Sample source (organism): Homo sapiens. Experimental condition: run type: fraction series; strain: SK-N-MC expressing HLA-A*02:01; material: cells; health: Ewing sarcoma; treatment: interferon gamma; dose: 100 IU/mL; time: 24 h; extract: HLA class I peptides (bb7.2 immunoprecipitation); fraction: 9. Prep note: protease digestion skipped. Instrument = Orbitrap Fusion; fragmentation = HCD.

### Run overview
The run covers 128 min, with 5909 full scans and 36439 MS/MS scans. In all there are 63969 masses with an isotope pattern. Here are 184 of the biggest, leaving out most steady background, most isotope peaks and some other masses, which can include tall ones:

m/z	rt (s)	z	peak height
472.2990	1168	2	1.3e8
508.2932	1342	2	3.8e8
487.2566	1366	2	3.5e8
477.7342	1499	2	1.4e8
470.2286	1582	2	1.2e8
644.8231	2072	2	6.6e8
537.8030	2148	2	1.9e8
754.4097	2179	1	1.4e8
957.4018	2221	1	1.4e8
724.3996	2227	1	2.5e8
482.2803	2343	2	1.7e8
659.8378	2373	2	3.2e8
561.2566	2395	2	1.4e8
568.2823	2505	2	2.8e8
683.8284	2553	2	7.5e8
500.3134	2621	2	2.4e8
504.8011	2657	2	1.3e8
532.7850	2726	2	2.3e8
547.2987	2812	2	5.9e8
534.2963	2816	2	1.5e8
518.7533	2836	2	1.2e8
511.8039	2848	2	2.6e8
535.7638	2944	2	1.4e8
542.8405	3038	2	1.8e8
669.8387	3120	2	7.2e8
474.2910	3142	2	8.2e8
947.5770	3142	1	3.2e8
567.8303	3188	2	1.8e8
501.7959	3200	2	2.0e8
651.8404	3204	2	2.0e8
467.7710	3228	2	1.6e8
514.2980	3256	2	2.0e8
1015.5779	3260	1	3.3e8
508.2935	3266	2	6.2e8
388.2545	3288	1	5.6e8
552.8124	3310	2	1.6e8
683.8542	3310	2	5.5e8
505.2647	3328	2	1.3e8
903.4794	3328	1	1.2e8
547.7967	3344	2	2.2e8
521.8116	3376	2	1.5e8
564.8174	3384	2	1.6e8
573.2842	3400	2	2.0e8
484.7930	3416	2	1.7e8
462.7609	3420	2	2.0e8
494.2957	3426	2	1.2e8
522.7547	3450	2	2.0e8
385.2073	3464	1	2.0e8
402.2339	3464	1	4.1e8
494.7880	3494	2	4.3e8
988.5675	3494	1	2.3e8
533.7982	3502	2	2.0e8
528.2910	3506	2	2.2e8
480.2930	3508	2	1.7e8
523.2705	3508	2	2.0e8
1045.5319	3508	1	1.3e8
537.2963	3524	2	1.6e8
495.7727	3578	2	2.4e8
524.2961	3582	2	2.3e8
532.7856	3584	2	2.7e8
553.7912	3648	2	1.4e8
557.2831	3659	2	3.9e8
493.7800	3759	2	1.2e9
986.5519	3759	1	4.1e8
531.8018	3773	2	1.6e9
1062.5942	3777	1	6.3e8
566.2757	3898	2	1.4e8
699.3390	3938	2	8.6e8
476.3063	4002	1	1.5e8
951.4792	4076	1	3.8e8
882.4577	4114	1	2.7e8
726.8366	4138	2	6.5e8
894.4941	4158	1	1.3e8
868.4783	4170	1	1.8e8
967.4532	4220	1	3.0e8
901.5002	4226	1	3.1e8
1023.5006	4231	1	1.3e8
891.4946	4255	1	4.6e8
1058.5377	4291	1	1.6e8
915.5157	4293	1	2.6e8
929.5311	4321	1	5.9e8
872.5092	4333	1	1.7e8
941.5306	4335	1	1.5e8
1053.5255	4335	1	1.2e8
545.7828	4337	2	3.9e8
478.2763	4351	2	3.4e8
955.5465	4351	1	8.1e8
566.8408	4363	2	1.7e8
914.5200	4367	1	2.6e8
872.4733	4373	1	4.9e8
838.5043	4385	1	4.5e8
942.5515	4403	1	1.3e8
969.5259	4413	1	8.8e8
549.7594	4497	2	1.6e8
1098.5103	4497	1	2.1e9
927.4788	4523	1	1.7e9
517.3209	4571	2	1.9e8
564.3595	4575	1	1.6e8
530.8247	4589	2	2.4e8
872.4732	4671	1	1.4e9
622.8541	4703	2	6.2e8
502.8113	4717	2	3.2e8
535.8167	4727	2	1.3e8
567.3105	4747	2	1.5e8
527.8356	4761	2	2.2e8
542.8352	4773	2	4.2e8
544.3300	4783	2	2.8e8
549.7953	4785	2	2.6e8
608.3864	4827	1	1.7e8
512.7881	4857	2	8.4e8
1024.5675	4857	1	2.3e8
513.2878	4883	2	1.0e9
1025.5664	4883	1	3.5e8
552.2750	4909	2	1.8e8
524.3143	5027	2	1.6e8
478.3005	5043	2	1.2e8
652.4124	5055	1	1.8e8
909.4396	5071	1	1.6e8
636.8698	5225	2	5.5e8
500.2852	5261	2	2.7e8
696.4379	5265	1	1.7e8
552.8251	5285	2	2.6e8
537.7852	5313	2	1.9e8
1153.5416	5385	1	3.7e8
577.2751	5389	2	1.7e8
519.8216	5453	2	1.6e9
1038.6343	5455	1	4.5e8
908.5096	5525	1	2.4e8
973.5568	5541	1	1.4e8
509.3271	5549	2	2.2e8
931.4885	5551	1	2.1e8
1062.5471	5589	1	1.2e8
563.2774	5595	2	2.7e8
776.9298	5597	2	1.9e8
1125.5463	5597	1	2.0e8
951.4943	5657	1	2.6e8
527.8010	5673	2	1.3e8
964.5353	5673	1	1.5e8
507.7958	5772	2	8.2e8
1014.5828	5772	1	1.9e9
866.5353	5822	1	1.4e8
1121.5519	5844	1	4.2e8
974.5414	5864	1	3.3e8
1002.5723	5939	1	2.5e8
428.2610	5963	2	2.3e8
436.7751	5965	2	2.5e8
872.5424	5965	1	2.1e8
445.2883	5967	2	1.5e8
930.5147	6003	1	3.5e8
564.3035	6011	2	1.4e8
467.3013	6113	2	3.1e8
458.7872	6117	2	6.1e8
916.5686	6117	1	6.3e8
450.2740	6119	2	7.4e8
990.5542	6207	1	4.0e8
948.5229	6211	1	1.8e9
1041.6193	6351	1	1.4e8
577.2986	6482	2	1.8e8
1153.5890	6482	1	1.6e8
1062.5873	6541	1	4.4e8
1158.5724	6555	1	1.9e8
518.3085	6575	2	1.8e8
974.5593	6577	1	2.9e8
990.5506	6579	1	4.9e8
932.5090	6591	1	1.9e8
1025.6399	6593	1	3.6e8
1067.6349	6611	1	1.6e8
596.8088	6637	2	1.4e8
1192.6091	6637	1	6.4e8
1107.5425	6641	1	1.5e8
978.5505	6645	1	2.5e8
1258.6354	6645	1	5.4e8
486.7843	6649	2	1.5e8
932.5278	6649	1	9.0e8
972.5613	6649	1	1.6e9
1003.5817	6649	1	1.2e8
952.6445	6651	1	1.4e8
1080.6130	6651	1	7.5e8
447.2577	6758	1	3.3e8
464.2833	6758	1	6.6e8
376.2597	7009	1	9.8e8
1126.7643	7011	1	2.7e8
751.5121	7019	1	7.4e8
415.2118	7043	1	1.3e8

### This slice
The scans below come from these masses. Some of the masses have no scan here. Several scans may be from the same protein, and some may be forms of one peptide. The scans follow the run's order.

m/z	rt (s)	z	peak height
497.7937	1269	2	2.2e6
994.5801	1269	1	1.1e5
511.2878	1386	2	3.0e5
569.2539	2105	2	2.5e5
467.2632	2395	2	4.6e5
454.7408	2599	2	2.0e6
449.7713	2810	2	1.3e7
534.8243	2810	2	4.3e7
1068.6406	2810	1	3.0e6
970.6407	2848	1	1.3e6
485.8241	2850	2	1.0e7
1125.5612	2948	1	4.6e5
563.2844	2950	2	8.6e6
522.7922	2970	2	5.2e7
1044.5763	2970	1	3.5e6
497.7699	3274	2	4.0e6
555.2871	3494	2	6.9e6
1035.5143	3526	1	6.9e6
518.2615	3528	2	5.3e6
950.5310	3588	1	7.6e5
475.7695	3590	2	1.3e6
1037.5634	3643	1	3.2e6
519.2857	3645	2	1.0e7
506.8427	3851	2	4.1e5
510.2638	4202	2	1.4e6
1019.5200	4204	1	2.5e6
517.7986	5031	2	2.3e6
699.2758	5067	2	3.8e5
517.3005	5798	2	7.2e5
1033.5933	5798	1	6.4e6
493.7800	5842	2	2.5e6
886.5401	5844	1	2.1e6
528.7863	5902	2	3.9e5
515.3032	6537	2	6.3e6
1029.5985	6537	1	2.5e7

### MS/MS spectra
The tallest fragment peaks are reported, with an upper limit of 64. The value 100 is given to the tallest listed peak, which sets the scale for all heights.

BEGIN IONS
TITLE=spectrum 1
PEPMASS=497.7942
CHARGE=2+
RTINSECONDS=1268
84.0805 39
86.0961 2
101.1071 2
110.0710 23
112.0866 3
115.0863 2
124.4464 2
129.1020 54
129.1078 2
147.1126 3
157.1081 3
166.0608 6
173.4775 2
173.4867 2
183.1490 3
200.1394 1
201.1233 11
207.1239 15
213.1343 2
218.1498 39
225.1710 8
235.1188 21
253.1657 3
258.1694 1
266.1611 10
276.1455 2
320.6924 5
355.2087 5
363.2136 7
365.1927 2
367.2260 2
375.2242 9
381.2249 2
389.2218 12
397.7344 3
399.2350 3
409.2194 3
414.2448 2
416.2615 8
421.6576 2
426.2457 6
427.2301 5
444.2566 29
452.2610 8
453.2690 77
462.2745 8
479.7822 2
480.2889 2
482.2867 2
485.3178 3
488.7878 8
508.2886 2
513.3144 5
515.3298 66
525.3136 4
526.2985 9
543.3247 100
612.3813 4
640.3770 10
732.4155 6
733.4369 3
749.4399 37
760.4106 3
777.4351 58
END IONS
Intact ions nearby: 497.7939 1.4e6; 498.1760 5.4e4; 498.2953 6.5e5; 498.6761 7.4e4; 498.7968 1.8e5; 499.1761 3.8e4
Sequence: RLSSVPHKA
Chance of being right: 0.99
From: Autophagy-related protein 2 homolog B (ATG2B, Q96BY7)
Identified fragments: y2 218.1498 | y3 355.2087 | y4 452.2610 | b4 444.2566 | b5 543.3247 | b6 640.3770 | b6 2+ 320.6924 | b7 777.4351 | b7 2+ 389.2218 | b8 2+ 453.2690 | y2-H2O 200.1394 | y2-NH3 201.1233 | b2-NH3 253.1657 | b4-H2O 426.2457 | b4-NH3 427.2301 | b5-H2O 525.3136 | b5-NH3 526.2985 | b7-NH3 760.4106 | a4 416.2615 | a5 515.3298 | a6 612.3813 | a7 749.4399 | prec-H2O 2+ 488.7878 | internal PH-CO 207.1239 | internal PH 235.1188 | internal HK 266.1611 | internal PHK 363.2136 | imm(K-NH3) 84.0805 | imm(L/I) 86.0961 | imm(K) 101.1071 | imm(H) 110.0710 | imm(R-NH3) 112.0866

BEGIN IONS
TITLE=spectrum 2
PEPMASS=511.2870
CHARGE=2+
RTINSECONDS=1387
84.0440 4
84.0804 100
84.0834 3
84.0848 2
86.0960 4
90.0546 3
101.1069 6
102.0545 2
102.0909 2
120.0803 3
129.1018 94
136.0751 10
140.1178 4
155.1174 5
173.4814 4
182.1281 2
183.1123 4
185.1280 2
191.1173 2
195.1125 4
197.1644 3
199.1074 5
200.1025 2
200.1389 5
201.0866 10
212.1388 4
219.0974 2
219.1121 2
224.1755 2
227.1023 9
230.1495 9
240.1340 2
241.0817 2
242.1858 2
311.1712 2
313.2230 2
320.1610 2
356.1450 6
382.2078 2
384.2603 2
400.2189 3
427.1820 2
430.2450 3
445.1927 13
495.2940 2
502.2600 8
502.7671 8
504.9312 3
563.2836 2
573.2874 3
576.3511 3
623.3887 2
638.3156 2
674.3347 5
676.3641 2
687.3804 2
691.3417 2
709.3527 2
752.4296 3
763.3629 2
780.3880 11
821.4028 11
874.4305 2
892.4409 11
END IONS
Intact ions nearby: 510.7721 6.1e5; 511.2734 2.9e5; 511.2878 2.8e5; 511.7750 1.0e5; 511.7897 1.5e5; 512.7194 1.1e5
Sequence: KLAAKEYQA
Chance of being right: 0.99
From: Double-stranded RNA-specific editase 1 (ADARB1, P78563)
Identified fragments: y1 90.0546 | y5 638.3156 | y6 709.3527 | y7 780.3880 | b2 242.1858 | b3 313.2230 | b4 384.2603 | y2-H2O 200.1025 | y2-NH3 201.0866 | y6-H2O 691.3417 | y7-NH3 763.3629 | b2-H2O 224.1755 | b6-H2O 623.3887 | a1 101.1069 | imm(E-H2O) 84.0440 | imm(K-NH3) 84.0804 | imm(L/I) 86.0960 | imm(E) 102.0545 | imm(Y) 136.0751
Probably mixed in: KAFTKPEEA (2+), giving b2 200.1389 | y2 219.0974 | y4 445.1927 | y5 573.2874 | b5 576.3511 | y6 674.3347 | y7 821.4028 | y8 892.4409

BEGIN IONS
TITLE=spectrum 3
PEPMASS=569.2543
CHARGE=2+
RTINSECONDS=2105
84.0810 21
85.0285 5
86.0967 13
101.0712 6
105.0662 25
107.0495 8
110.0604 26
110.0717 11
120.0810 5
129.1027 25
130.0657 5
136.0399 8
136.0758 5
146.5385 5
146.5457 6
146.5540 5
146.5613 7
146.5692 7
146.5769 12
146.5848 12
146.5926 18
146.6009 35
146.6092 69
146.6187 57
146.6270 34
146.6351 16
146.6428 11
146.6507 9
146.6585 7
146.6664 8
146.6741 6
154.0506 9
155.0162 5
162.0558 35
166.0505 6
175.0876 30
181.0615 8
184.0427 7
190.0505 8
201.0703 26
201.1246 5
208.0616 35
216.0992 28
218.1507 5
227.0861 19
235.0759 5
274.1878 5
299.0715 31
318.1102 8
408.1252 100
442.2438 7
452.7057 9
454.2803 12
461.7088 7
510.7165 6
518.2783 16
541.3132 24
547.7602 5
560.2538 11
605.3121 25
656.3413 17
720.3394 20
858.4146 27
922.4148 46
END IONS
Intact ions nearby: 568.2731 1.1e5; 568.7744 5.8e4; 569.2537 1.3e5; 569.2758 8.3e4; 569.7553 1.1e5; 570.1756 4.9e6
Sequence: not identified

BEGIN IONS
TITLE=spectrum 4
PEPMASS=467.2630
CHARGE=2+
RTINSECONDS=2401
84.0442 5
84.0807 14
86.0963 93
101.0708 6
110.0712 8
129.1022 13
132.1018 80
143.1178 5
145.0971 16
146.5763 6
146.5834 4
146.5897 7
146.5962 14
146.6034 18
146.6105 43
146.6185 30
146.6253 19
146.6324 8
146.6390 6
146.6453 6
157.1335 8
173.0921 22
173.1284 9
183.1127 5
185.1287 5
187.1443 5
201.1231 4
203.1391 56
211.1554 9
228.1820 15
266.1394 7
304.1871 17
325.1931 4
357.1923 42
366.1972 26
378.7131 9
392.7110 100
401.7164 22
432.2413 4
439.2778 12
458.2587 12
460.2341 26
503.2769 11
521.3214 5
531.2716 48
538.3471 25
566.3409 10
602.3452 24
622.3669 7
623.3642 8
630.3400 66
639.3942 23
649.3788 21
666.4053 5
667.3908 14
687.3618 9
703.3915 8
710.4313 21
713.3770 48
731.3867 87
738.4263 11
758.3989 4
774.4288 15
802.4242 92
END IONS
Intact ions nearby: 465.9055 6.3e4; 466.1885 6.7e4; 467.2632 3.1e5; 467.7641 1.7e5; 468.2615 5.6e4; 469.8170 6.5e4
Sequence: RVM(+15.99)GAVTAL
Chance of being right: 0.99
From: NF-kappa-B inhibitor-like protein 1 (NFKBIL1, Q9UBC1)
Identified fragments: y1 132.1018 | y2 203.1391 | y3 304.1871 | b4 460.2341 | b5 531.2716 | b5 2+ 266.1394 | b6 630.3400 | b7 731.3867 | b7 2+ 366.1972 | b8 802.4242 | b8 2+ 401.7164 | y2-H2O 185.1287 | b6-CH4SO 566.3409 | b7-CH4SO 667.3908 | b7-H2O 713.3770 | b7-H2O 2+ 357.1923 | b8-CH4SO 738.4263 | b8-H2O 2+ 392.7110 | a2 228.1820 | a4 432.2413 | a5 503.2769 | a6 602.3452 | a7 703.3915 | a8 774.4288 | prec-H2O 2+ 458.2587 | internal TA-CO 145.0971 | internal TA 173.0921 | internal VT-CO 173.1284 | internal VT-H2O 183.1127 | internal VT 201.1231 | imm(L/I) 86.0963

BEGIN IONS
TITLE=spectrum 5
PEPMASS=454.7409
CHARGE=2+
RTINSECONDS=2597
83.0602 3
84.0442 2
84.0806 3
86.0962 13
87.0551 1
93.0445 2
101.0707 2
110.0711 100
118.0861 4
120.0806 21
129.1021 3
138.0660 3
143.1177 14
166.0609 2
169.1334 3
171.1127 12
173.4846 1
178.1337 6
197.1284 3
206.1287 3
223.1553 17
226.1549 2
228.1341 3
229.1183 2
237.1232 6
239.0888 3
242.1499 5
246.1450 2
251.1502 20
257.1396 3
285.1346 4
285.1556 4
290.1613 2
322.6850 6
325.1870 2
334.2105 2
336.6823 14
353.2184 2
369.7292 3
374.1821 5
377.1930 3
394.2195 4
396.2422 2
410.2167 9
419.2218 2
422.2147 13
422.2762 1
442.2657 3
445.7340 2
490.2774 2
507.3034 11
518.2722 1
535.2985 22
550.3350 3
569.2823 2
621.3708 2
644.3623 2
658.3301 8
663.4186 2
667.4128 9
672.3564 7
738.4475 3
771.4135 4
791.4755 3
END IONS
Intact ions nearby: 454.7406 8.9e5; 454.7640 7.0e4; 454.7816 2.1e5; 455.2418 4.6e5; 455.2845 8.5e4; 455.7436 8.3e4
Sequence: HLGNIHFA
Chance of being right: 0.99
From: Unconventional myosin-Ic (MYO1C, O00159)
Identified fragments: y2 237.1232 | y3 374.1821 | y6 658.3301 | y7 771.4135 | b2 251.1502 | b4 422.2147 | b5 535.2985 | b6 672.3564 | b6 2+ 336.6823 | b7 2+ 410.2167 | b3-H2O 290.1613 | b5-NH3 518.2722 | a2 223.1553 | a4 394.2195 | a5 507.3034 | a6 644.3623 | prec-H2O 2+ 445.7340 | internal LG-CO 143.1177 | internal LG 171.1127 | internal NI 228.1341 | internal HF-CO 257.1396 | internal HF 285.1346 | internal LGN 285.1556 | imm(L/I) 86.0962 | imm(N) 87.0551 | imm(H) 110.0711 | imm(F) 120.0806

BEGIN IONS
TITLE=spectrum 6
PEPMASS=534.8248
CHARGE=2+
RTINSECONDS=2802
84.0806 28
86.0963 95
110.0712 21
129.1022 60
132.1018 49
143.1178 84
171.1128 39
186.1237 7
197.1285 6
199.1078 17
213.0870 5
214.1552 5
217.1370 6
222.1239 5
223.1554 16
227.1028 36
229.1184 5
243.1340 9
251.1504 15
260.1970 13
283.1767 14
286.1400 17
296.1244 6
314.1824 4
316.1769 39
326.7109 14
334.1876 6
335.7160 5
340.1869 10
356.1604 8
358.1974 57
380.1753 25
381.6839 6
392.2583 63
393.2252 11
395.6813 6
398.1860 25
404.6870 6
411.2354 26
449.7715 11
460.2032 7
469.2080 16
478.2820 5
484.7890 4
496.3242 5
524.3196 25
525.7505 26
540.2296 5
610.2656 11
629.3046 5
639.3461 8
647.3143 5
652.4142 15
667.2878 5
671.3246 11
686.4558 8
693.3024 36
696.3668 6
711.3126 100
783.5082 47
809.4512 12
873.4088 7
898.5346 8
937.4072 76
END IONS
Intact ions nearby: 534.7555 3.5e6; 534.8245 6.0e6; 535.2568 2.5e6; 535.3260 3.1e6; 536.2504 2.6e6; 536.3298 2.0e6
Sequence: GLDPGKQIKL
Chance of being right: 0.99
From: DNA mismatch repair protein Msh2 (MSH2, P43246)
Identified fragments: y1 132.1018 | y2 260.1970 | y6 686.4558 | y7 783.5082 | y7 2+ 392.2583 | y8 898.5346 | y8 2+ 449.7715 | b2 171.1128 | b3 286.1400 | b7 696.3668 | b8 809.4512 | a2 143.1178 | internal PGK 283.1767 | internal GKQ 314.1824 | internal PGKQ 411.2354 | internal PGKQI 524.3196 | internal PGKQIK 652.4142 | imm(K-NH3) 84.0806 | imm(L/I) 86.0963
Probably mixed in: HIM(+15.99)PDTPEI (2+), giving b2 251.1504 | y3 358.1974 | b3 398.1860 | b5 610.2656 | y6 671.3246 | b6 711.3126 | b8 937.4072

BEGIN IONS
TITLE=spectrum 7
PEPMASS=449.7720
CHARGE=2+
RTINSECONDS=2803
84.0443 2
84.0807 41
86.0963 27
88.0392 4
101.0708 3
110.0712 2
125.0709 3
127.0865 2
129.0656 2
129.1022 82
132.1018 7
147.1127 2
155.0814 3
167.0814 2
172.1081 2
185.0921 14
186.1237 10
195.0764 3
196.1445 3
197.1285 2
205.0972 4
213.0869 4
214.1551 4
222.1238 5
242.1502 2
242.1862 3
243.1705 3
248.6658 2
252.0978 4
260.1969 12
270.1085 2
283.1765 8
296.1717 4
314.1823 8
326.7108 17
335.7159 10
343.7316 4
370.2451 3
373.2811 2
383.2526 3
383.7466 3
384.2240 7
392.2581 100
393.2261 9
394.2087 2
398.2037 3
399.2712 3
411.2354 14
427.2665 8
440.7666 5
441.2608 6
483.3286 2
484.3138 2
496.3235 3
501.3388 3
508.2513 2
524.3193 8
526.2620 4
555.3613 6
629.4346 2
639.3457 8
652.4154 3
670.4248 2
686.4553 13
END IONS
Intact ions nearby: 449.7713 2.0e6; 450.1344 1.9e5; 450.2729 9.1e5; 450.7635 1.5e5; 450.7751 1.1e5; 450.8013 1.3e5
Against scan 6, this peptide measures about 170.11 Da lighter. The peaks in common include that scan's y1, y2, y6 and y7 2+. Shifted by that mass: that scan's b7 to 526.2620 (b5 here), b8 to 639.3457 (b6 here).
Sequence: DPGKQIKL
Chance of being right: 0.99
From: DNA mismatch repair protein Msh2 (MSH2, P43246)
Identified fragments: y1 132.1018 | y2 260.1969 | y3 373.2811 | y4 501.3388 | y5 629.4346 | y6 686.4553 | y6 2+ 343.7316 | y7 2+ 392.2581 | b2 213.0869 | b3 270.1085 | b4 398.2037 | b5 526.2620 | b6 639.3457 | b7 2+ 384.2240 | y2-H2O 242.1862 | y2-NH3 243.1705 | y4-H2O 483.3286 | y4-NH3 484.3138 | y7-NH3 2+ 383.7466 | b2-H2O 195.0764 | b3-H2O 252.0978 | b5-H2O 508.2513 | a1 88.0392 | a2 185.0921 | prec-H2O 2+ 440.7666 | prec-NH3 2+ 441.2608 | internal PG-CO 127.0865 | internal PG 155.0814 | internal GK 186.1237 | internal QI-CO 214.1551 | internal QI 242.1502 | internal PGK 283.1765 | internal GKQ 314.1823 | internal KQI 370.2451 | internal PGKQ 411.2354 | internal GKQI 427.2665 | internal PGKQI 524.3193 | internal PGKQIK 652.4154 | imm(Q-NH3) 84.0443 | imm(K-NH3) 84.0807 | imm(L/I) 86.0963 | imm(Q) 101.0708

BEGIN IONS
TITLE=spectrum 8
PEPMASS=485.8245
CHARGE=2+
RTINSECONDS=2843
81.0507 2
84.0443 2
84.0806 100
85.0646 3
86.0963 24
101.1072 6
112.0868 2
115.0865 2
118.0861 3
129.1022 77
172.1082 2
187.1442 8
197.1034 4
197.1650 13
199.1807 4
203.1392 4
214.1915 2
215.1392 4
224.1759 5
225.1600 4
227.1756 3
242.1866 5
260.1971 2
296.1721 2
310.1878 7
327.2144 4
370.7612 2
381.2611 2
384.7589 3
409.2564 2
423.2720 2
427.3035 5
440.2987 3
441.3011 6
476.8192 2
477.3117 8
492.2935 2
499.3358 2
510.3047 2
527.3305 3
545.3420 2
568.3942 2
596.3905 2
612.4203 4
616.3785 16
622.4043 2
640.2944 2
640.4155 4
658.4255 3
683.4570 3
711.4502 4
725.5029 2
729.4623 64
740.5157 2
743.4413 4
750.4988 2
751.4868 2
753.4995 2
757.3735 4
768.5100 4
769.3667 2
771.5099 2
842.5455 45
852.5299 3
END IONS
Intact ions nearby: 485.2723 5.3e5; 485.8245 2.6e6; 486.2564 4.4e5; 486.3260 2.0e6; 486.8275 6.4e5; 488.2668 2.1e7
Sequence: KLLGRVTIA
Chance of being right: 0.95
From: Histone H2A type 1-B/E (H2AC4, P04908) (or a close relative)
Identified fragments: y2 203.1392 | y6 616.3785 | y7 729.4623 | y8 842.5455 | b2 242.1866 | b5 568.3942 | b7 768.5100 | b7 2+ 384.7589 | b8 2+ 441.3011 | y7-H2O 711.4502 | b2-H2O 224.1759 | b2-NH3 225.1600 | b7-H2O 750.4988 | b7-NH3 751.4868 | a1 101.1072 | a2 214.1915 | a7 740.5157 | prec-H2O 2+ 476.8192 | prec-NH3 2+ 477.3117 | internal TI-CO 187.1442 | internal LL-CO 199.1807 | internal TI 215.1392 | internal LL 227.1756 | internal LGR 327.2144 | internal LLGR 440.2987 | imm(K-NH3) 84.0806 | imm(L/I) 86.0963 | imm(R-NH3) 112.0868

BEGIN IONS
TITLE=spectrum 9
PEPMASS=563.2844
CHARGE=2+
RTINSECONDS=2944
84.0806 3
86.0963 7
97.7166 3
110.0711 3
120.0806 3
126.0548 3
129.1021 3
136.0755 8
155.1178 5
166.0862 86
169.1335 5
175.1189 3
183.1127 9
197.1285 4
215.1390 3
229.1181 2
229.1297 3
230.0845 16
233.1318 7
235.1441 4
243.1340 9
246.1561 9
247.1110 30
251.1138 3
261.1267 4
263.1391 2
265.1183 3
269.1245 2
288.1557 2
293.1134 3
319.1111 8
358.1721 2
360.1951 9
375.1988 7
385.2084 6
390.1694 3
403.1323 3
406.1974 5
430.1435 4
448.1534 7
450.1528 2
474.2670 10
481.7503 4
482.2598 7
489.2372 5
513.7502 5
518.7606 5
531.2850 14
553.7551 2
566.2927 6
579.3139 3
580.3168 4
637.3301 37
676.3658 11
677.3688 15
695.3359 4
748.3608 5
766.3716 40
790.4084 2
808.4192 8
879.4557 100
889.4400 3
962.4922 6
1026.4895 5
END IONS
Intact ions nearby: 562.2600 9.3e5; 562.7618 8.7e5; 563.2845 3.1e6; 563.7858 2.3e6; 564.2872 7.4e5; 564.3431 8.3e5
Sequence: VM(+15.99)LEYVERA
Chance of being right: 0.99
From: Cullin-2 (CUL2, Q13617)
Identified fragments: y2 246.1561 | y3 375.1988 | y4 474.2670 | y5 637.3301 | y6 766.3716 | y7 879.4557 | y8 1026.4895 | y8 2+ 513.7502 | b2 247.1110 | b3 360.1951 | b4 489.2372 | b8 2+ 518.7606 | y2-NH3 229.1297 | y3-NH3 358.1721 | y6-H2O 748.3608 | y8-CH4SO 962.4922 | y8-CH4SO 2+ 481.7503 | b2-CH4SO 183.1127 | prec-CH4SO 2+ 531.2850 | internal LE-CO 215.1390 | internal VE 229.1181 | internal M(+15.99)L-CO 233.1318 | internal YV-CO 235.1441 | internal LE 243.1340 | internal M(+15.99)L 261.1267 | internal YV 263.1391 | internal EY-CO 265.1183 | internal EY 293.1134 | internal M(+15.99)LE 390.1694 | internal LEY 406.1974 | imm(L/I) 86.0963 | imm(Y) 136.0755

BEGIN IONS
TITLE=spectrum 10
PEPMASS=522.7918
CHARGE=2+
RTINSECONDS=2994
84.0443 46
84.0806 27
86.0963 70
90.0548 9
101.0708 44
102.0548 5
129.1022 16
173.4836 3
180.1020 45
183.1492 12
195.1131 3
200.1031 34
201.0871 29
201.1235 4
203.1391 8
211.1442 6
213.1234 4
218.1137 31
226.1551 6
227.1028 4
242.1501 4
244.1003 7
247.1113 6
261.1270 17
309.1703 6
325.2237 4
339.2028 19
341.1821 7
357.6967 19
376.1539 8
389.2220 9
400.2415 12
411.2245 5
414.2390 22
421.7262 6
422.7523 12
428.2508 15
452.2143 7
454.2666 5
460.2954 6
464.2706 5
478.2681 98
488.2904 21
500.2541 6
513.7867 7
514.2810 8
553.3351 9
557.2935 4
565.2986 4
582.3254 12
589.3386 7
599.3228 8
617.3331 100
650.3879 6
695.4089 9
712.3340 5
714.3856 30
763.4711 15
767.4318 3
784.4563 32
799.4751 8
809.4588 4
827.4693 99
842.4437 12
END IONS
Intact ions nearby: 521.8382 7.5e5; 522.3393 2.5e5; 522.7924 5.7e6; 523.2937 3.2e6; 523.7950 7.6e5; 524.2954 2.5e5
Sequence: KLM(+15.99)VEPLQA
Chance of being right: 0.99
From: Cullin-2 (CUL2, Q13617)
Identified fragments: y1 90.0548 | y2 218.1137 | y4 428.2508 | y5 557.2935 | b3 389.2220 | b4 488.2904 | b5 617.3331 | b5 2+ 309.1703 | b6 714.3856 | b6 2+ 357.6967 | b7 827.4693 | b7 2+ 414.2390 | b8 2+ 478.2681 | y2-H2O 200.1031 | y2-NH3 201.0871 | y4-NH3 411.2245 | b3-CH4SO 325.2237 | b5-CH4SO 553.3351 | b5-H2O 599.3228 | b6-CH4SO 650.3879 | b7-CH4SO 763.4711 | b7-H2O 809.4588 | a4 460.2954 | a5 589.3386 | a7 799.4751 | prec-H2O 2+ 513.7867 | prec-NH3 2+ 514.2810 | internal PL-CO 183.1492 | internal PL 211.1442 | internal EP 227.1028 | internal LQ 242.1501 | internal M(+15.99)V 247.1113 | internal LM(+15.99) 261.1270 | internal PLQ 339.2028 | internal M(+15.99)VE 376.1539 | imm(E-H2O) 84.0443 | imm(K-NH3) 84.0806 | imm(L/I) 86.0963 | imm(Q) 101.0708 | imm(E) 102.0548

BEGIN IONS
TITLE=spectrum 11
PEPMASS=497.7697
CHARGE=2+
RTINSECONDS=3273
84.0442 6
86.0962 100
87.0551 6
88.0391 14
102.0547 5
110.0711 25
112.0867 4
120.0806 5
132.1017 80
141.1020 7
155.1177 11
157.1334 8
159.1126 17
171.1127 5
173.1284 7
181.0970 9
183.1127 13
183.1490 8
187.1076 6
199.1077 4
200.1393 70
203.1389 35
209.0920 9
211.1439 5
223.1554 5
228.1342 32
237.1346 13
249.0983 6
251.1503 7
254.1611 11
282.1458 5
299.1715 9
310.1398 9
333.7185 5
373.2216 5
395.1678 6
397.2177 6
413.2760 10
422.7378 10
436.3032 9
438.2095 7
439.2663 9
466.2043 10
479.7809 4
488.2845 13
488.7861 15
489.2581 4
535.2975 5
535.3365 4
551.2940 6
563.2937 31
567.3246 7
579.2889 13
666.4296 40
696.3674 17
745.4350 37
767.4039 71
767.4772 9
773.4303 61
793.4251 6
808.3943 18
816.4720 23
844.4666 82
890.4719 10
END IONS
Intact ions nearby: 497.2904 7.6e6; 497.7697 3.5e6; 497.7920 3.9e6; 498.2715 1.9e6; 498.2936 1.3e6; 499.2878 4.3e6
Sequence: NLAEQHLGL
Chance of being right: 0.99
From: Spectrin beta chain, non-erythrocytic 1 (SPTBN1, Q01082)
Identified fragments: y1 132.1017 | y4 439.2663 | y5 567.3246 | y6 696.3674 | y7 767.4039 | b2 228.1342 | b3 299.1715 | y2-H2O 171.1127 | b3-NH3 282.1458 | a1 87.0551 | a2 200.1393 | prec-NH3 2+ 489.2581 | internal EQH 395.1678 | internal AEQH 466.2043 | imm(E-H2O) 84.0442 | imm(L/I) 86.0962 | imm(E) 102.0547 | imm(H) 110.0711

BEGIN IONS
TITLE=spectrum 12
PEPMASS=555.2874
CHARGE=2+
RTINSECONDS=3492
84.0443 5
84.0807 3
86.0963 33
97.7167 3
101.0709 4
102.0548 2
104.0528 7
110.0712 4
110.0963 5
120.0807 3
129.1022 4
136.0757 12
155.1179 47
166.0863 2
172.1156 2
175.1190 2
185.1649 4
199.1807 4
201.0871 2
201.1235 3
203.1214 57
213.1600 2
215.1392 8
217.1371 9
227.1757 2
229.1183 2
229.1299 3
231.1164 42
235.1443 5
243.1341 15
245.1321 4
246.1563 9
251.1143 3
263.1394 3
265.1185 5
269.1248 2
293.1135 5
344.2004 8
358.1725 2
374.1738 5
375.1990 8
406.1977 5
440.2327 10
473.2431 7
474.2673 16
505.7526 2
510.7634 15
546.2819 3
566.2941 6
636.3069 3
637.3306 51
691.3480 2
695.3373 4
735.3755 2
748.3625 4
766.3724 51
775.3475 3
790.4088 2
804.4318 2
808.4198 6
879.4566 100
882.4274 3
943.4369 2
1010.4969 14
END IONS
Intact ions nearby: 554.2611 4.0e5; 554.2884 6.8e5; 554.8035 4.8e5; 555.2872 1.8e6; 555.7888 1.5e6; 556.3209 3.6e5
Compared with scan 9, this peptide measures about 15.99 Da lighter. The peaks in common include that scan's y2, y3, y4, y5, y6 and y7. Shifted by that mass, divided by the ion's charge: scan 9's b2 to 231.1164, b3 to 344.2004, b4 to 473.2431, b8 2+ to 510.7634, y8 to 1010.4969.
Sequence: VMLEYVERA
Chance of being right: 0.99
From: Cullin-2 (CUL2, Q13617)
Identified fragments: y2 246.1563 | y3 375.1990 | y4 474.2673 | y5 637.3306 | y6 766.3724 | y7 879.4566 | y7 2+ 440.2327 | y8 1010.4969 | y8 2+ 505.7526 | b2 231.1164 | b3 344.2004 | b4 473.2431 | b5 636.3069 | b6 735.3755 | b8 2+ 510.7634 | y2-NH3 229.1299 | y3-NH3 358.1725 | y6-H2O 748.3625 | a2 203.1214 | prec-H2O 2+ 546.2819 | internal VE-CO 201.1235 | internal LE-CO 215.1392 | internal ML-CO 217.1371 | internal VE 229.1183 | internal YV-CO 235.1443 | internal LE 243.1341 | internal ML 245.1321 | internal YV 263.1394 | internal EY-CO 265.1185 | internal EY 293.1135 | internal MLE 374.1738 | internal LEY 406.1977 | imm(E-H2O) 84.0443 | imm(L/I) 86.0963 | imm(E) 102.0548 | imm(M) 104.0528 | imm(Y) 136.0757

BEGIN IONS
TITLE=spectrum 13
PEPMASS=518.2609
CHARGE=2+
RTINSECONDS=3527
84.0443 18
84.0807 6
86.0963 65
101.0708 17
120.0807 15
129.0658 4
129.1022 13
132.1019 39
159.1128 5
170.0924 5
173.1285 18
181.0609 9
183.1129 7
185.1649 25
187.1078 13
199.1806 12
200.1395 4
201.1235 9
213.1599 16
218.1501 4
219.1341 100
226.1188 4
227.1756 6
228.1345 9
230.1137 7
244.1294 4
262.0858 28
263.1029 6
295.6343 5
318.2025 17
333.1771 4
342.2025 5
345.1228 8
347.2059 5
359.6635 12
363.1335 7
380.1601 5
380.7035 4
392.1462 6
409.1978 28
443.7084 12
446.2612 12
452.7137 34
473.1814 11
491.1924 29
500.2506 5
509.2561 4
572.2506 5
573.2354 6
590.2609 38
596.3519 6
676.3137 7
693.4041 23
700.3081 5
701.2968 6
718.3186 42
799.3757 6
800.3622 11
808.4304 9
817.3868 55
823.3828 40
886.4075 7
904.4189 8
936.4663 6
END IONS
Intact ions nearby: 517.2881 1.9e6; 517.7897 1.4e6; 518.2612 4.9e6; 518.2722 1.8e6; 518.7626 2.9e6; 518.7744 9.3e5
Sequence: NM(+15.99)TQVQVSL
Chance of being right: 0.99
From: Calponin-2 (CNN2, Q99439)
Identified fragments: y1 132.1019 | y2 219.1341 | y3 318.2025 | y4 446.2612 | b2 262.0858 | b3 363.1335 | b4 491.1924 | b5 590.2609 | b6 718.3186 | b7 817.3868 | b8 904.4189 | y2-H2O 201.1235 | b3-H2O 345.1228 | b4-H2O 473.1814 | b5-H2O 572.2506 | b5-NH3 573.2354 | b6-H2O 700.3081 | b6-NH3 701.2968 | b7-H2O 799.3757 | b7-NH3 800.3622 | b8-H2O 886.4075 | prec-H2O 2+ 509.2561 | internal VS-CO 159.1128 | internal VS 187.1078 | internal QV-CO 200.1395 | internal QV 228.1345 | internal TQ 230.1137 | imm(Q-NH3) 84.0443 | imm(L/I) 86.0963 | imm(Q) 101.0708
Probably mixed in: VLFDEVDKA (2+), giving b2 213.1599 | y2 218.1501 | y3 333.1771 | y6 676.3137 | y7 823.3828 | y8 936.4663

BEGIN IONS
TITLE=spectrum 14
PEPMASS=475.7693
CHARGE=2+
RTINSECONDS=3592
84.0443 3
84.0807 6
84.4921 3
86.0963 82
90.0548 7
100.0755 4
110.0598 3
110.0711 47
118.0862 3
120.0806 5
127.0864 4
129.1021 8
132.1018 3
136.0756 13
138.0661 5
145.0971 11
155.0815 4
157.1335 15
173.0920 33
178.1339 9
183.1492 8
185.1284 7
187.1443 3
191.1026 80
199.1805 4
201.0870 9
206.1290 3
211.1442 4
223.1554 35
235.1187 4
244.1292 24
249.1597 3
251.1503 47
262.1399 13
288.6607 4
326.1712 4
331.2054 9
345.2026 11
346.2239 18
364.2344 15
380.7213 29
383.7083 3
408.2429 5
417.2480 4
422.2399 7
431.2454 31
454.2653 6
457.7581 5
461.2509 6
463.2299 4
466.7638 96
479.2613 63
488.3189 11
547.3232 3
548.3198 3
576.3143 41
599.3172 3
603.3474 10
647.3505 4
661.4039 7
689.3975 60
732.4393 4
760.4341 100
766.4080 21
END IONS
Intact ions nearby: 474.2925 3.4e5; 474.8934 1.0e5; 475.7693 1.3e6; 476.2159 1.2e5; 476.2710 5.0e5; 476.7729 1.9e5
Sequence: HLIDPIATA
Chance of being right: 0.99
From: Talin-2 (TLN2, Q9Y4G6)
Identified fragments: y1 90.0548 | y2 191.1026 | y3 262.1399 | b2 251.1503 | b3 364.2344 | b4 479.2613 | b5 576.3143 | b5 2+ 288.6607 | b6 689.3975 | b6 2+ 345.2026 | b7 760.4341 | b7 2+ 380.7213 | b8 2+ 431.2454 | y2-H2O 173.0920 | y3-H2O 244.1292 | y5-H2O 454.2653 | b3-H2O 346.2239 | b4-H2O 461.2509 | b8-H2O 2+ 422.2399 | a2 223.1554 | a5 548.3198 | a6 661.4039 | a7 732.4393 | prec-H2O 2+ 466.7638 | internal IA-CO 157.1335 | internal PI-CO 183.1492 | internal IA 185.1284 | internal PI 211.1442 | internal IDP 326.1712 | imm(L/I) 86.0963 | imm(H) 110.0711

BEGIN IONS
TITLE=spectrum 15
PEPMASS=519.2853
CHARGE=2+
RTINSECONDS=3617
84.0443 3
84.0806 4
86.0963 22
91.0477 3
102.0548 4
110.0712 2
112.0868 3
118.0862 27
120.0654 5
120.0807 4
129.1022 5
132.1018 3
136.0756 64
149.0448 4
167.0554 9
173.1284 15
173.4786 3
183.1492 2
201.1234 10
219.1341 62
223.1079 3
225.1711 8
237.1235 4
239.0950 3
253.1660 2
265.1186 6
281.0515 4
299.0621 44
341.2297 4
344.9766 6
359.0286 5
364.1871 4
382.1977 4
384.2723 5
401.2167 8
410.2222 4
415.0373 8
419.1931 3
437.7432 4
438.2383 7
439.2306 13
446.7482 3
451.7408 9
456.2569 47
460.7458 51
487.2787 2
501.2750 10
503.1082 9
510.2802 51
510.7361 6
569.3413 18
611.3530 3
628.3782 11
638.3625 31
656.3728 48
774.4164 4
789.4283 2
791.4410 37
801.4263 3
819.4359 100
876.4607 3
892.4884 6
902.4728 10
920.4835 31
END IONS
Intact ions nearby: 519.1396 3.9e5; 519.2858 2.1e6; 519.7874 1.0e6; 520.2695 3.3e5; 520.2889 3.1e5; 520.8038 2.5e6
Sequence: RIADLSYTV
Chance of being right: 0.99
From: Centrosomal protein of 120 kDa (CEP120, Q8N960)
Identified fragments: y1 118.0862 | y2 219.1341 | y3 382.1977 | b3 341.2297 | b4 456.2569 | b5 569.3413 | b6 656.3728 | b7 819.4359 | b7 2+ 410.2222 | b8 920.4835 | b8 2+ 460.7458 | y2-H2O 201.1234 | y3-H2O 364.1871 | b2-NH3 253.1660 | b4-NH3 439.2306 | b6-H2O 638.3625 | b7-H2O 801.4263 | b7-H2O 2+ 401.2167 | b8-H2O 902.4728 | b8-H2O 2+ 451.7408 | a6 628.3782 | a7 791.4410 | a8 892.4884 | prec-H2O 2+ 510.2802 | internal YT-CO 237.1235 | internal YT 265.1186 | imm(L/I) 86.0963 | imm(R-NH3) 112.0868 | imm(Y) 136.0756

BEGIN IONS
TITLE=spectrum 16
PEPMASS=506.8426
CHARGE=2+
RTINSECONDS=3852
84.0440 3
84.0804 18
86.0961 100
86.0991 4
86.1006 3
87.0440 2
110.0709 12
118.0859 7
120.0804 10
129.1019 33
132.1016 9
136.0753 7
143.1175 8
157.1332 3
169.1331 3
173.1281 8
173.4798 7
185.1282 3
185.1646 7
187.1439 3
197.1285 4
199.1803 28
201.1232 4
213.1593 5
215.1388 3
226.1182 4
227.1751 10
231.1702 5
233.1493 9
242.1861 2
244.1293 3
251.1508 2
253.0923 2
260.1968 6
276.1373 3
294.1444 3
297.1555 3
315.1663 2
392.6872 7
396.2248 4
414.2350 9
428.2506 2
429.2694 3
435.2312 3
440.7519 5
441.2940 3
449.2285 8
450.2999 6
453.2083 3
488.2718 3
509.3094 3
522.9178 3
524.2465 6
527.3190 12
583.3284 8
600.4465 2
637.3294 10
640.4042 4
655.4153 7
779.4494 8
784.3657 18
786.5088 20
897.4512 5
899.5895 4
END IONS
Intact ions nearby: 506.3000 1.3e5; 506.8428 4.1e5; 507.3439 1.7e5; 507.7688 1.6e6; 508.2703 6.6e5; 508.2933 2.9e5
Sequence: LLADKVLKL
Chance of being right: 0.85
Other possibilities: LLKGDILLK, 0.10
More than one sequence is compatible with the scan.
From: Mitochondrial import receptor subunit TOM70 (TOMM70, O94826)
Identified fragments (first sequence): y1 132.1016 | y2 260.1968 | y5 600.4465 | y7 786.5088 | y8 899.5895 | y8 2+ 450.2999 | b2 227.1751 | b6 640.4042 | b8 2+ 441.2940 | y2-H2O 242.1861 | a2 199.1803 | internal ADK 315.1663 | internal ADKV 414.2350 | internal LADK 428.2506 | imm(K-NH3) 84.0804 | imm(L/I) 86.0961
Probably mixed in: SLHDAIM(+15.99)IV (2+), giving y1 118.0859 | b2 201.1232 | y2 231.1702 | b4 453.2083 | b5 524.2465 | b6 637.3294 | b7 784.3657 | b8 897.4512

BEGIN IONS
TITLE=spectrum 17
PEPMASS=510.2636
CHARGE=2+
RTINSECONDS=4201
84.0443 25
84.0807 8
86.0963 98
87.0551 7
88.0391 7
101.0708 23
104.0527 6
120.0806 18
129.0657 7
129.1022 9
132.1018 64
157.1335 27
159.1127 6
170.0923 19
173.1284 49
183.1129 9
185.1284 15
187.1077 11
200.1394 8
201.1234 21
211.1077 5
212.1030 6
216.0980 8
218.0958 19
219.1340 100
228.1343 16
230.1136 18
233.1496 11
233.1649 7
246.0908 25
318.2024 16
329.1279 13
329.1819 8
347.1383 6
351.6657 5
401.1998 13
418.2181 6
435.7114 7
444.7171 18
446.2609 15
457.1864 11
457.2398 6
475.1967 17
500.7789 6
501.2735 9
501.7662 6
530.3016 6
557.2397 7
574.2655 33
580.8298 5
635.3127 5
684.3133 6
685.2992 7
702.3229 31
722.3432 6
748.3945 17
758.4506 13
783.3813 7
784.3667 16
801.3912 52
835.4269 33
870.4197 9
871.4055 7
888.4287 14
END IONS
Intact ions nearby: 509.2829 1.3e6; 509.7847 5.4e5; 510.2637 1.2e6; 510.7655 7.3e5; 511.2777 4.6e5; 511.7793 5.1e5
Against scan 13, the neutral mass is about 15.99 Da lighter. The peaks in common include that scan's y1, y2, y3 and y4. Moved by the same mass: scan 13's b2 to 246.0908, b3 to 347.1383, b4 to 475.1967, b5 to 574.2655, b6 to 702.3229.
Sequence: NMTQVQVSL
Chance of being right: 0.99
From: Calponin-2 (CNN2, Q99439)
Identified fragments: y1 132.1018 | y2 219.1340 | y3 318.2024 | y4 446.2609 | b2 246.0908 | b3 347.1383 | b4 475.1967 | b5 574.2655 | b6 702.3229 | b7 801.3912 | b8 888.4287 | y2-H2O 201.1234 | b3-H2O 329.1279 | b4-H2O 457.1864 | b5-NH3 557.2397 | b6-H2O 684.3133 | b6-NH3 685.2992 | b7-H2O 783.3813 | b7-NH3 784.3667 | b8-H2O 870.4197 | b8-NH3 871.4055 | a1 87.0551 | a2 218.0958 | internal VS-CO 159.1127 | internal VS 187.1077 | internal QV-CO 200.1394 | internal TQ-H2O 212.1030 | internal QV 228.1343 | internal TQ 230.1136 | internal TQV 329.1819 | internal TQVQ 457.2398 | imm(Q-NH3) 84.0443 | imm(L/I) 86.0963 | imm(Q) 101.0708 | imm(M) 104.0527

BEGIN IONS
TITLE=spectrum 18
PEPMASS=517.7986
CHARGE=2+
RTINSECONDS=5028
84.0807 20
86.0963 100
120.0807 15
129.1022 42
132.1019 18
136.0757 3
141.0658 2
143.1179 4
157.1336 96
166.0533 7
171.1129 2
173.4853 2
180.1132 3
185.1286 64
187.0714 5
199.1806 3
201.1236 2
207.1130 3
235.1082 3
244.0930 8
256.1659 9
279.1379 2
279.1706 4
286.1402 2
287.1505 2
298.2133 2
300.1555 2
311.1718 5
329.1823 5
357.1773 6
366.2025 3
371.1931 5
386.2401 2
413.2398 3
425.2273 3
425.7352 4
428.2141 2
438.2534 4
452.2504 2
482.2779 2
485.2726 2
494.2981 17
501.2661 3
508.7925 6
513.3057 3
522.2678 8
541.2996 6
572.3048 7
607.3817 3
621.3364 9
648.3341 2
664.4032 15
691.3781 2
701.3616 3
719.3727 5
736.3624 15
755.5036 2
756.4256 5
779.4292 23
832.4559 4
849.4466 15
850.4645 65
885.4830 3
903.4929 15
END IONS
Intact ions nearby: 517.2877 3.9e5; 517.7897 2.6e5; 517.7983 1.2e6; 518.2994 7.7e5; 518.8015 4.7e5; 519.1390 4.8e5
Sequence: ALADGIKSFL
Chance of being right: 0.99
From: Phosphatidylinositol 3-kinase regulatory subunit beta (PIK3R2, O00459)
Identified fragments: y1 132.1019 | y2 279.1706 | y3 366.2025 | y4 494.2981 | y5 607.3817 | y6 664.4032 | y7 779.4292 | y8 850.4645 | y8 2+ 425.7352 | y9 2+ 482.2779 | b2 185.1286 | b3 256.1659 | b4 371.1931 | b5 428.2141 | b6 541.2996 | b8 756.4256 | b9 903.4929 | b9 2+ 452.2504 | y8-H2O 832.4559 | b9-H2O 885.4830 | a2 157.1336 | a6 513.3057 | prec-H2O 2+ 508.7925 | internal GI-CO 143.1179 | internal GI 171.1129 | internal AD 187.0714 | internal SF-CO 207.1130 | internal SF 235.1082 | internal ADG 244.0930 | internal DGI 286.1402 | internal LAD 300.1555 | internal LADG 357.1773 | internal GIKS 386.2401 | imm(K-NH3) 84.0807 | imm(L/I) 86.0963 | imm(F) 120.0807
Probably mixed in: ALLDVFREA (2+), giving b3 298.2133 | b4 413.2398 | y4 522.2678 | y5 621.3364 | y6 736.3624 | y7 849.4466

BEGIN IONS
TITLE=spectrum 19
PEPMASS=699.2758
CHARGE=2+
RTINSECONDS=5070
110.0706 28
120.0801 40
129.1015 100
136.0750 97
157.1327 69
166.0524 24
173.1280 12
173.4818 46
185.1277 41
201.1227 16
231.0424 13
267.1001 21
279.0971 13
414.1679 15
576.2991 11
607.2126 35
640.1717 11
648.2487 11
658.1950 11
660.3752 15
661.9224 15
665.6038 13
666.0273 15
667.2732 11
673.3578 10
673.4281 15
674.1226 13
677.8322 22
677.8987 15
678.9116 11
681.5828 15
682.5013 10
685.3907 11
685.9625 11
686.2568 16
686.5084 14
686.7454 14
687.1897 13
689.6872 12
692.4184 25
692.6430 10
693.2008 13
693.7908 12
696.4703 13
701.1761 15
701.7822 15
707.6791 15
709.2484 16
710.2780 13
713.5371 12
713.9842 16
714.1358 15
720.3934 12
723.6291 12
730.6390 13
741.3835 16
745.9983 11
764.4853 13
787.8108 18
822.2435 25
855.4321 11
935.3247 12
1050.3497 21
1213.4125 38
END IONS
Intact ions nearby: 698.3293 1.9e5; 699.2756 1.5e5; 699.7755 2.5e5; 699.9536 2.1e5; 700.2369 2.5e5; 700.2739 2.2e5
Sequence: no confident match

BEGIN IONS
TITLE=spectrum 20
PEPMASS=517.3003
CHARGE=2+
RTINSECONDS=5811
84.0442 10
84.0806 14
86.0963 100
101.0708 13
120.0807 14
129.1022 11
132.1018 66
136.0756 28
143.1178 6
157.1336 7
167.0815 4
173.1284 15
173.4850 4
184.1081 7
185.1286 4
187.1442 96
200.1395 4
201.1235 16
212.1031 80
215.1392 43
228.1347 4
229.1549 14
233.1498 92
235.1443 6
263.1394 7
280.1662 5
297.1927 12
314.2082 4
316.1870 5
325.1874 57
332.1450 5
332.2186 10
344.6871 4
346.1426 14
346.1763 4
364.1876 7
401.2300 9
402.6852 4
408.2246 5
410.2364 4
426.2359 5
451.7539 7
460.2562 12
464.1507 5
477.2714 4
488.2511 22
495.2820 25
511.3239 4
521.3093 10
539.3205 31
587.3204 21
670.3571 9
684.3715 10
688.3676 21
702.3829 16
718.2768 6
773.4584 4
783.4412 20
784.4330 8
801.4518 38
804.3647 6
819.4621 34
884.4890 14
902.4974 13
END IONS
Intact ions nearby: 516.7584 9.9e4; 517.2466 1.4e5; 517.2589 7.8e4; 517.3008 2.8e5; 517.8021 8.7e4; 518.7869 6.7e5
Sequence: TLPNIYVTL
Chance of being right: 0.99
From: Autophagy-related protein 2 homolog B (ATG2B, Q96BY7)
Identified fragments: y1 132.1018 | y2 233.1498 | y3 332.2186 | y4 495.2820 | y7 819.4621 | b2 215.1392 | b4 426.2359 | b5 539.3205 | b6 702.3829 | b7 801.4518 | b8 902.4974 | y3-H2O 314.2082 | y4-H2O 477.2714 | b4-H2O 408.2246 | b5-H2O 521.3093 | b6-H2O 684.3715 | b7-H2O 783.4412 | b8-H2O 884.4890 | a2 187.1442 | a5 511.3239 | a7 773.4584 | internal VT-CO 173.1284 | internal PN-CO 184.1081 | internal NI-CO 200.1395 | internal VT 201.1235 | internal PN 212.1031 | internal NI 228.1347 | internal YV-CO 235.1443 | internal YV 263.1394 | internal LPN 325.1874 | internal YVT-H2O 346.1763 | internal YVT 364.1876 | internal PNIY 488.2511 | internal PNIYV 587.3204 | internal PNIYVT 688.3676 | imm(L/I) 86.0963 | imm(Y) 136.0756

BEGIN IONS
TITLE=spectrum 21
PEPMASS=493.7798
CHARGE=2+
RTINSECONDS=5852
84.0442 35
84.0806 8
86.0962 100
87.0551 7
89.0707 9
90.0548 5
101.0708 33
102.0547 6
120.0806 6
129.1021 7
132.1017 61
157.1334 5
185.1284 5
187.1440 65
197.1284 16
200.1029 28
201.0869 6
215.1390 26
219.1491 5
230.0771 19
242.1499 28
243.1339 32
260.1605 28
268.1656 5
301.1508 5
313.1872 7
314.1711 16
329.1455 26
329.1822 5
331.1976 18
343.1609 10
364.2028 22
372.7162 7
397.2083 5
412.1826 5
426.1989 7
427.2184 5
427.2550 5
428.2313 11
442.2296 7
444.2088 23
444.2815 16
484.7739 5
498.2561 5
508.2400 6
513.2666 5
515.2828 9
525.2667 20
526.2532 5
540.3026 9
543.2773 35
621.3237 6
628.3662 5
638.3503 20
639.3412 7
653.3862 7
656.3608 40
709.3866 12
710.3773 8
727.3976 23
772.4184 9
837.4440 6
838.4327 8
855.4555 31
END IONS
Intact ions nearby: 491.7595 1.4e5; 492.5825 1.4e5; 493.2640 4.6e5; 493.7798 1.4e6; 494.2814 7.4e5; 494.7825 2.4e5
Sequence: TLNDVLAQL
Chance of being right: 0.99
From: DNA mismatch repair protein Msh2 (MSH2, P43246)
Identified fragments: y1 132.1017 | y2 260.1605 | y3 331.1976 | y4 444.2815 | y7 772.4184 | b2 215.1390 | b3 329.1822 | b4 444.2088 | b5 543.2773 | b6 656.3608 | b7 727.3976 | b8 855.4555 | y2-H2O 242.1499 | y2-NH3 243.1339 | y3-H2O 313.1872 | y3-NH3 314.1711 | y4-NH3 427.2550 | b2-H2O 197.1284 | b4-H2O 426.1989 | b5-H2O 525.2667 | b5-NH3 526.2532 | b6-H2O 638.3503 | b6-NH3 639.3412 | b7-H2O 709.3866 | b7-NH3 710.3773 | b8-H2O 837.4440 | b8-NH3 838.4327 | a2 187.1440 | a5 515.2828 | a6 628.3662 | prec-H2O 2+ 484.7739 | internal LA-CO 157.1334 | internal LA 185.1284 | internal AQ 200.1029 | internal ND 230.0771 | internal NDV 329.1455 | internal LND 343.1609 | internal LNDV 442.2296 | imm(Q-NH3) 84.0442 | imm(L/I) 86.0962 | imm(N) 87.0551 | imm(Q) 101.0708

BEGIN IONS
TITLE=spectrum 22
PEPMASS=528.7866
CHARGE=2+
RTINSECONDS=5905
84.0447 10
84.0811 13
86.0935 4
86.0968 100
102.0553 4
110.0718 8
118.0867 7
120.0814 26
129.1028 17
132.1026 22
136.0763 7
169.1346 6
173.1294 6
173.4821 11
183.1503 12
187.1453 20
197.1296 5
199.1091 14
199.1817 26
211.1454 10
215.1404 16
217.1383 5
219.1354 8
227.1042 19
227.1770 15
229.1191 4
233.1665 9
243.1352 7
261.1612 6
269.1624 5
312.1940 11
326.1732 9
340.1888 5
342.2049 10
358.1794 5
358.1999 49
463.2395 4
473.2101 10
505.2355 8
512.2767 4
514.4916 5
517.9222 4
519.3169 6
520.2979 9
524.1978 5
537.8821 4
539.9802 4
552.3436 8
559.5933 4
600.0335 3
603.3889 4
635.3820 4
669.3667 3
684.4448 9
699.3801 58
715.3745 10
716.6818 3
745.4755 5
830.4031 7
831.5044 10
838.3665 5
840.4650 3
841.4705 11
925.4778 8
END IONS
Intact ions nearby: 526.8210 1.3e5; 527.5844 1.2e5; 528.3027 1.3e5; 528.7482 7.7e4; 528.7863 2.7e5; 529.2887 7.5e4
Sequence: LLDPLM(+15.99)PEL
Chance of being right: 0.99
From: 28S rRNA (cytosine-C(5))-methyltransferase (NSUN5, Q96P11)
Identified fragments: y1 132.1026 | y3 358.1999 | y4 505.2355 | y6 715.3745 | y7 830.4031 | b2 227.1770 | b3 342.2049 | b5 552.3436 | b6 699.3801 | b8 925.4778 | y2-H2O 243.1352 | y3-H2O 340.1888 | b6-CH4SO 635.3820 | a2 199.1817 | internal PL-CO 183.1503 | internal PE-CO 199.1091 | internal PL 211.1454 | internal PE 227.1042 | internal LD 229.1191 | internal LDP 326.1732 | internal PLM(+15.99) 358.1794 | internal DPLM(+15.99) 473.2101 | imm(E-H2O) 84.0447 | imm(L/I) 86.0968 | imm(E) 102.0553

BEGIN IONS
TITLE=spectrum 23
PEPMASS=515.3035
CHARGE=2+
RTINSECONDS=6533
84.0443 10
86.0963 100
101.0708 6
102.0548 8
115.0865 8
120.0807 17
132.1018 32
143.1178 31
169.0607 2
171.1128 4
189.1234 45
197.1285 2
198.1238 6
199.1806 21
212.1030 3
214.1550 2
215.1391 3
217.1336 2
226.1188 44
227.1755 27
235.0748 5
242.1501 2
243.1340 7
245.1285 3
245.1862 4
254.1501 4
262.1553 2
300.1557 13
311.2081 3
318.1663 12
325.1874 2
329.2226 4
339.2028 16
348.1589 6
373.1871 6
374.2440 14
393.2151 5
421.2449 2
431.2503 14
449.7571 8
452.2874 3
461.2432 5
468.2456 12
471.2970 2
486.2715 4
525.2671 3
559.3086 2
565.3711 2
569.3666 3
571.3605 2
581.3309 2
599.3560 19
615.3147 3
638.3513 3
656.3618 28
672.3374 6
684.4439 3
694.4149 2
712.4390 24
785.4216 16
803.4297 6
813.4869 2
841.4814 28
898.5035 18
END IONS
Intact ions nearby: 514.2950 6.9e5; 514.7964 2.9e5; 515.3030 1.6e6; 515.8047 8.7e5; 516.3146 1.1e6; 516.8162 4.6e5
Sequence: LLFPQIEGI
Chance of being right: 0.99
From: F-box only protein 22 (FBXO22, Q8NEZ5)
Identified fragments: y1 132.1018 | y2 189.1234 | y3 318.1663 | y4 431.2503 | y5 559.3086 | y6 656.3618 | y7 803.4297 | b2 227.1755 | b3 374.2440 | b4 471.2970 | b5 599.3560 | b6 712.4390 | b7 841.4814 | b8 898.5035 | y2-H2O 171.1128 | y3-H2O 300.1557 | y6-H2O 638.3513 | y7-H2O 785.4216 | a2 199.1806 | a5 571.3605 | a6 684.4439 | a7 813.4869 | internal PQ-CO 198.1238 | internal QI-CO 214.1550 | internal IE-CO 215.1391 | internal FP-CO 217.1336 | internal PQ 226.1188 | internal QI 242.1501 | internal IE 243.1340 | internal FP 245.1285 | internal PQI 339.2028 | internal FPQ 373.1871 | internal PQIE 468.2456 | internal LFPQ 486.2715 | internal PQIEG 525.2671 | imm(E-H2O) 84.0443 | imm(L/I) 86.0963 | imm(Q) 101.0708 | imm(E) 102.0548 | imm(F) 120.0807

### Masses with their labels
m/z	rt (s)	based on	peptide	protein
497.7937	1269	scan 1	RLSSVPHKA	ATG2B
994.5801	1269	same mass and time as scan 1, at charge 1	RLSSVPHKA	ATG2B
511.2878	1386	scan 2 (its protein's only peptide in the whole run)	KLAAKEYQA	ADARB1 (rests on one peptide)
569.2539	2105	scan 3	unlabelled	-
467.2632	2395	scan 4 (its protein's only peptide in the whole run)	RVM(+15.99)GAVTAL	NFKBIL1 (rests on one peptide)
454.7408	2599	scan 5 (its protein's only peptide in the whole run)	HLGNIHFA	MYO1C (rests on one peptide)
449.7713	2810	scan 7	DPGKQIKL	MSH2
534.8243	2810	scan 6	GLDPGKQIKL	MSH2
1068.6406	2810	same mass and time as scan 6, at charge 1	GLDPGKQIKL	MSH2
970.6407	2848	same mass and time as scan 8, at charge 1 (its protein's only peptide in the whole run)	KLLGRVTIA	H2AC4 (or a close relative) (rests on one peptide)
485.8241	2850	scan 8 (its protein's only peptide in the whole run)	KLLGRVTIA	H2AC4 (or a close relative) (rests on one peptide)
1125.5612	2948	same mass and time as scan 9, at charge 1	VM(+15.99)LEYVERA	CUL2
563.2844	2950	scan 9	VM(+15.99)LEYVERA	CUL2
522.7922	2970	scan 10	KLM(+15.99)VEPLQA	CUL2
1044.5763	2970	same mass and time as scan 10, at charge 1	KLM(+15.99)VEPLQA	CUL2
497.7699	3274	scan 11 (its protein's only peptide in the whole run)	NLAEQHLGL	SPTBN1 (rests on one peptide)
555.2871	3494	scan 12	VMLEYVERA	CUL2
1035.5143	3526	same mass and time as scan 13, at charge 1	NM(+15.99)TQVQVSL	CNN2
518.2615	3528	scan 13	NM(+15.99)TQVQVSL	CNN2
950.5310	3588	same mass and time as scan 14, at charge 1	HLIDPIATA	TLN2
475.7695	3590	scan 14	HLIDPIATA	TLN2
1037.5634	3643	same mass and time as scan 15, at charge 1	RIADLSYTV	CEP120
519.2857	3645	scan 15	RIADLSYTV	CEP120
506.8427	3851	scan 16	LLADKVLKL	TOMM70
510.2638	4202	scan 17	NMTQVQVSL	CNN2
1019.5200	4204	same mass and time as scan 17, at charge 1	NMTQVQVSL	CNN2
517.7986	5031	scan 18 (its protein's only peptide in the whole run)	ALADGIKSFL	PIK3R2 (rests on one peptide)
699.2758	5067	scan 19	unlabelled	-
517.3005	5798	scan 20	TLPNIYVTL	ATG2B
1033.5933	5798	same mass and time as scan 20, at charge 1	TLPNIYVTL	ATG2B
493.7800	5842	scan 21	TLNDVLAQL	MSH2
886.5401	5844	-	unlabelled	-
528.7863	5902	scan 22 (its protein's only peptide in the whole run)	LLDPLM(+15.99)PEL	NSUN5 (rests on one peptide)
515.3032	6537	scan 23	LLFPQIEGI	FBXO22
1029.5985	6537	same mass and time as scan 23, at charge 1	LLFPQIEGI	FBXO22

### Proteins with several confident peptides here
- Scans 1 and 20: 2 peptides of Autophagy-related protein 2 homolog B (ATG2B, Q96BY7). These scans cover residues 663-671 and 940-948 of its 2078 residues.
- Scans 6, 7 and 21: 3 peptides of DNA mismatch repair protein Msh2 (MSH2, P43246). These scans cover residues 504-513 and 594-602 of its 934 residues.
- Scans 9, 10 and 12: 2 peptides of Cullin-2 (CUL2, Q13617). These scans cover residues 25-33 and 149-157 of its 745 residues.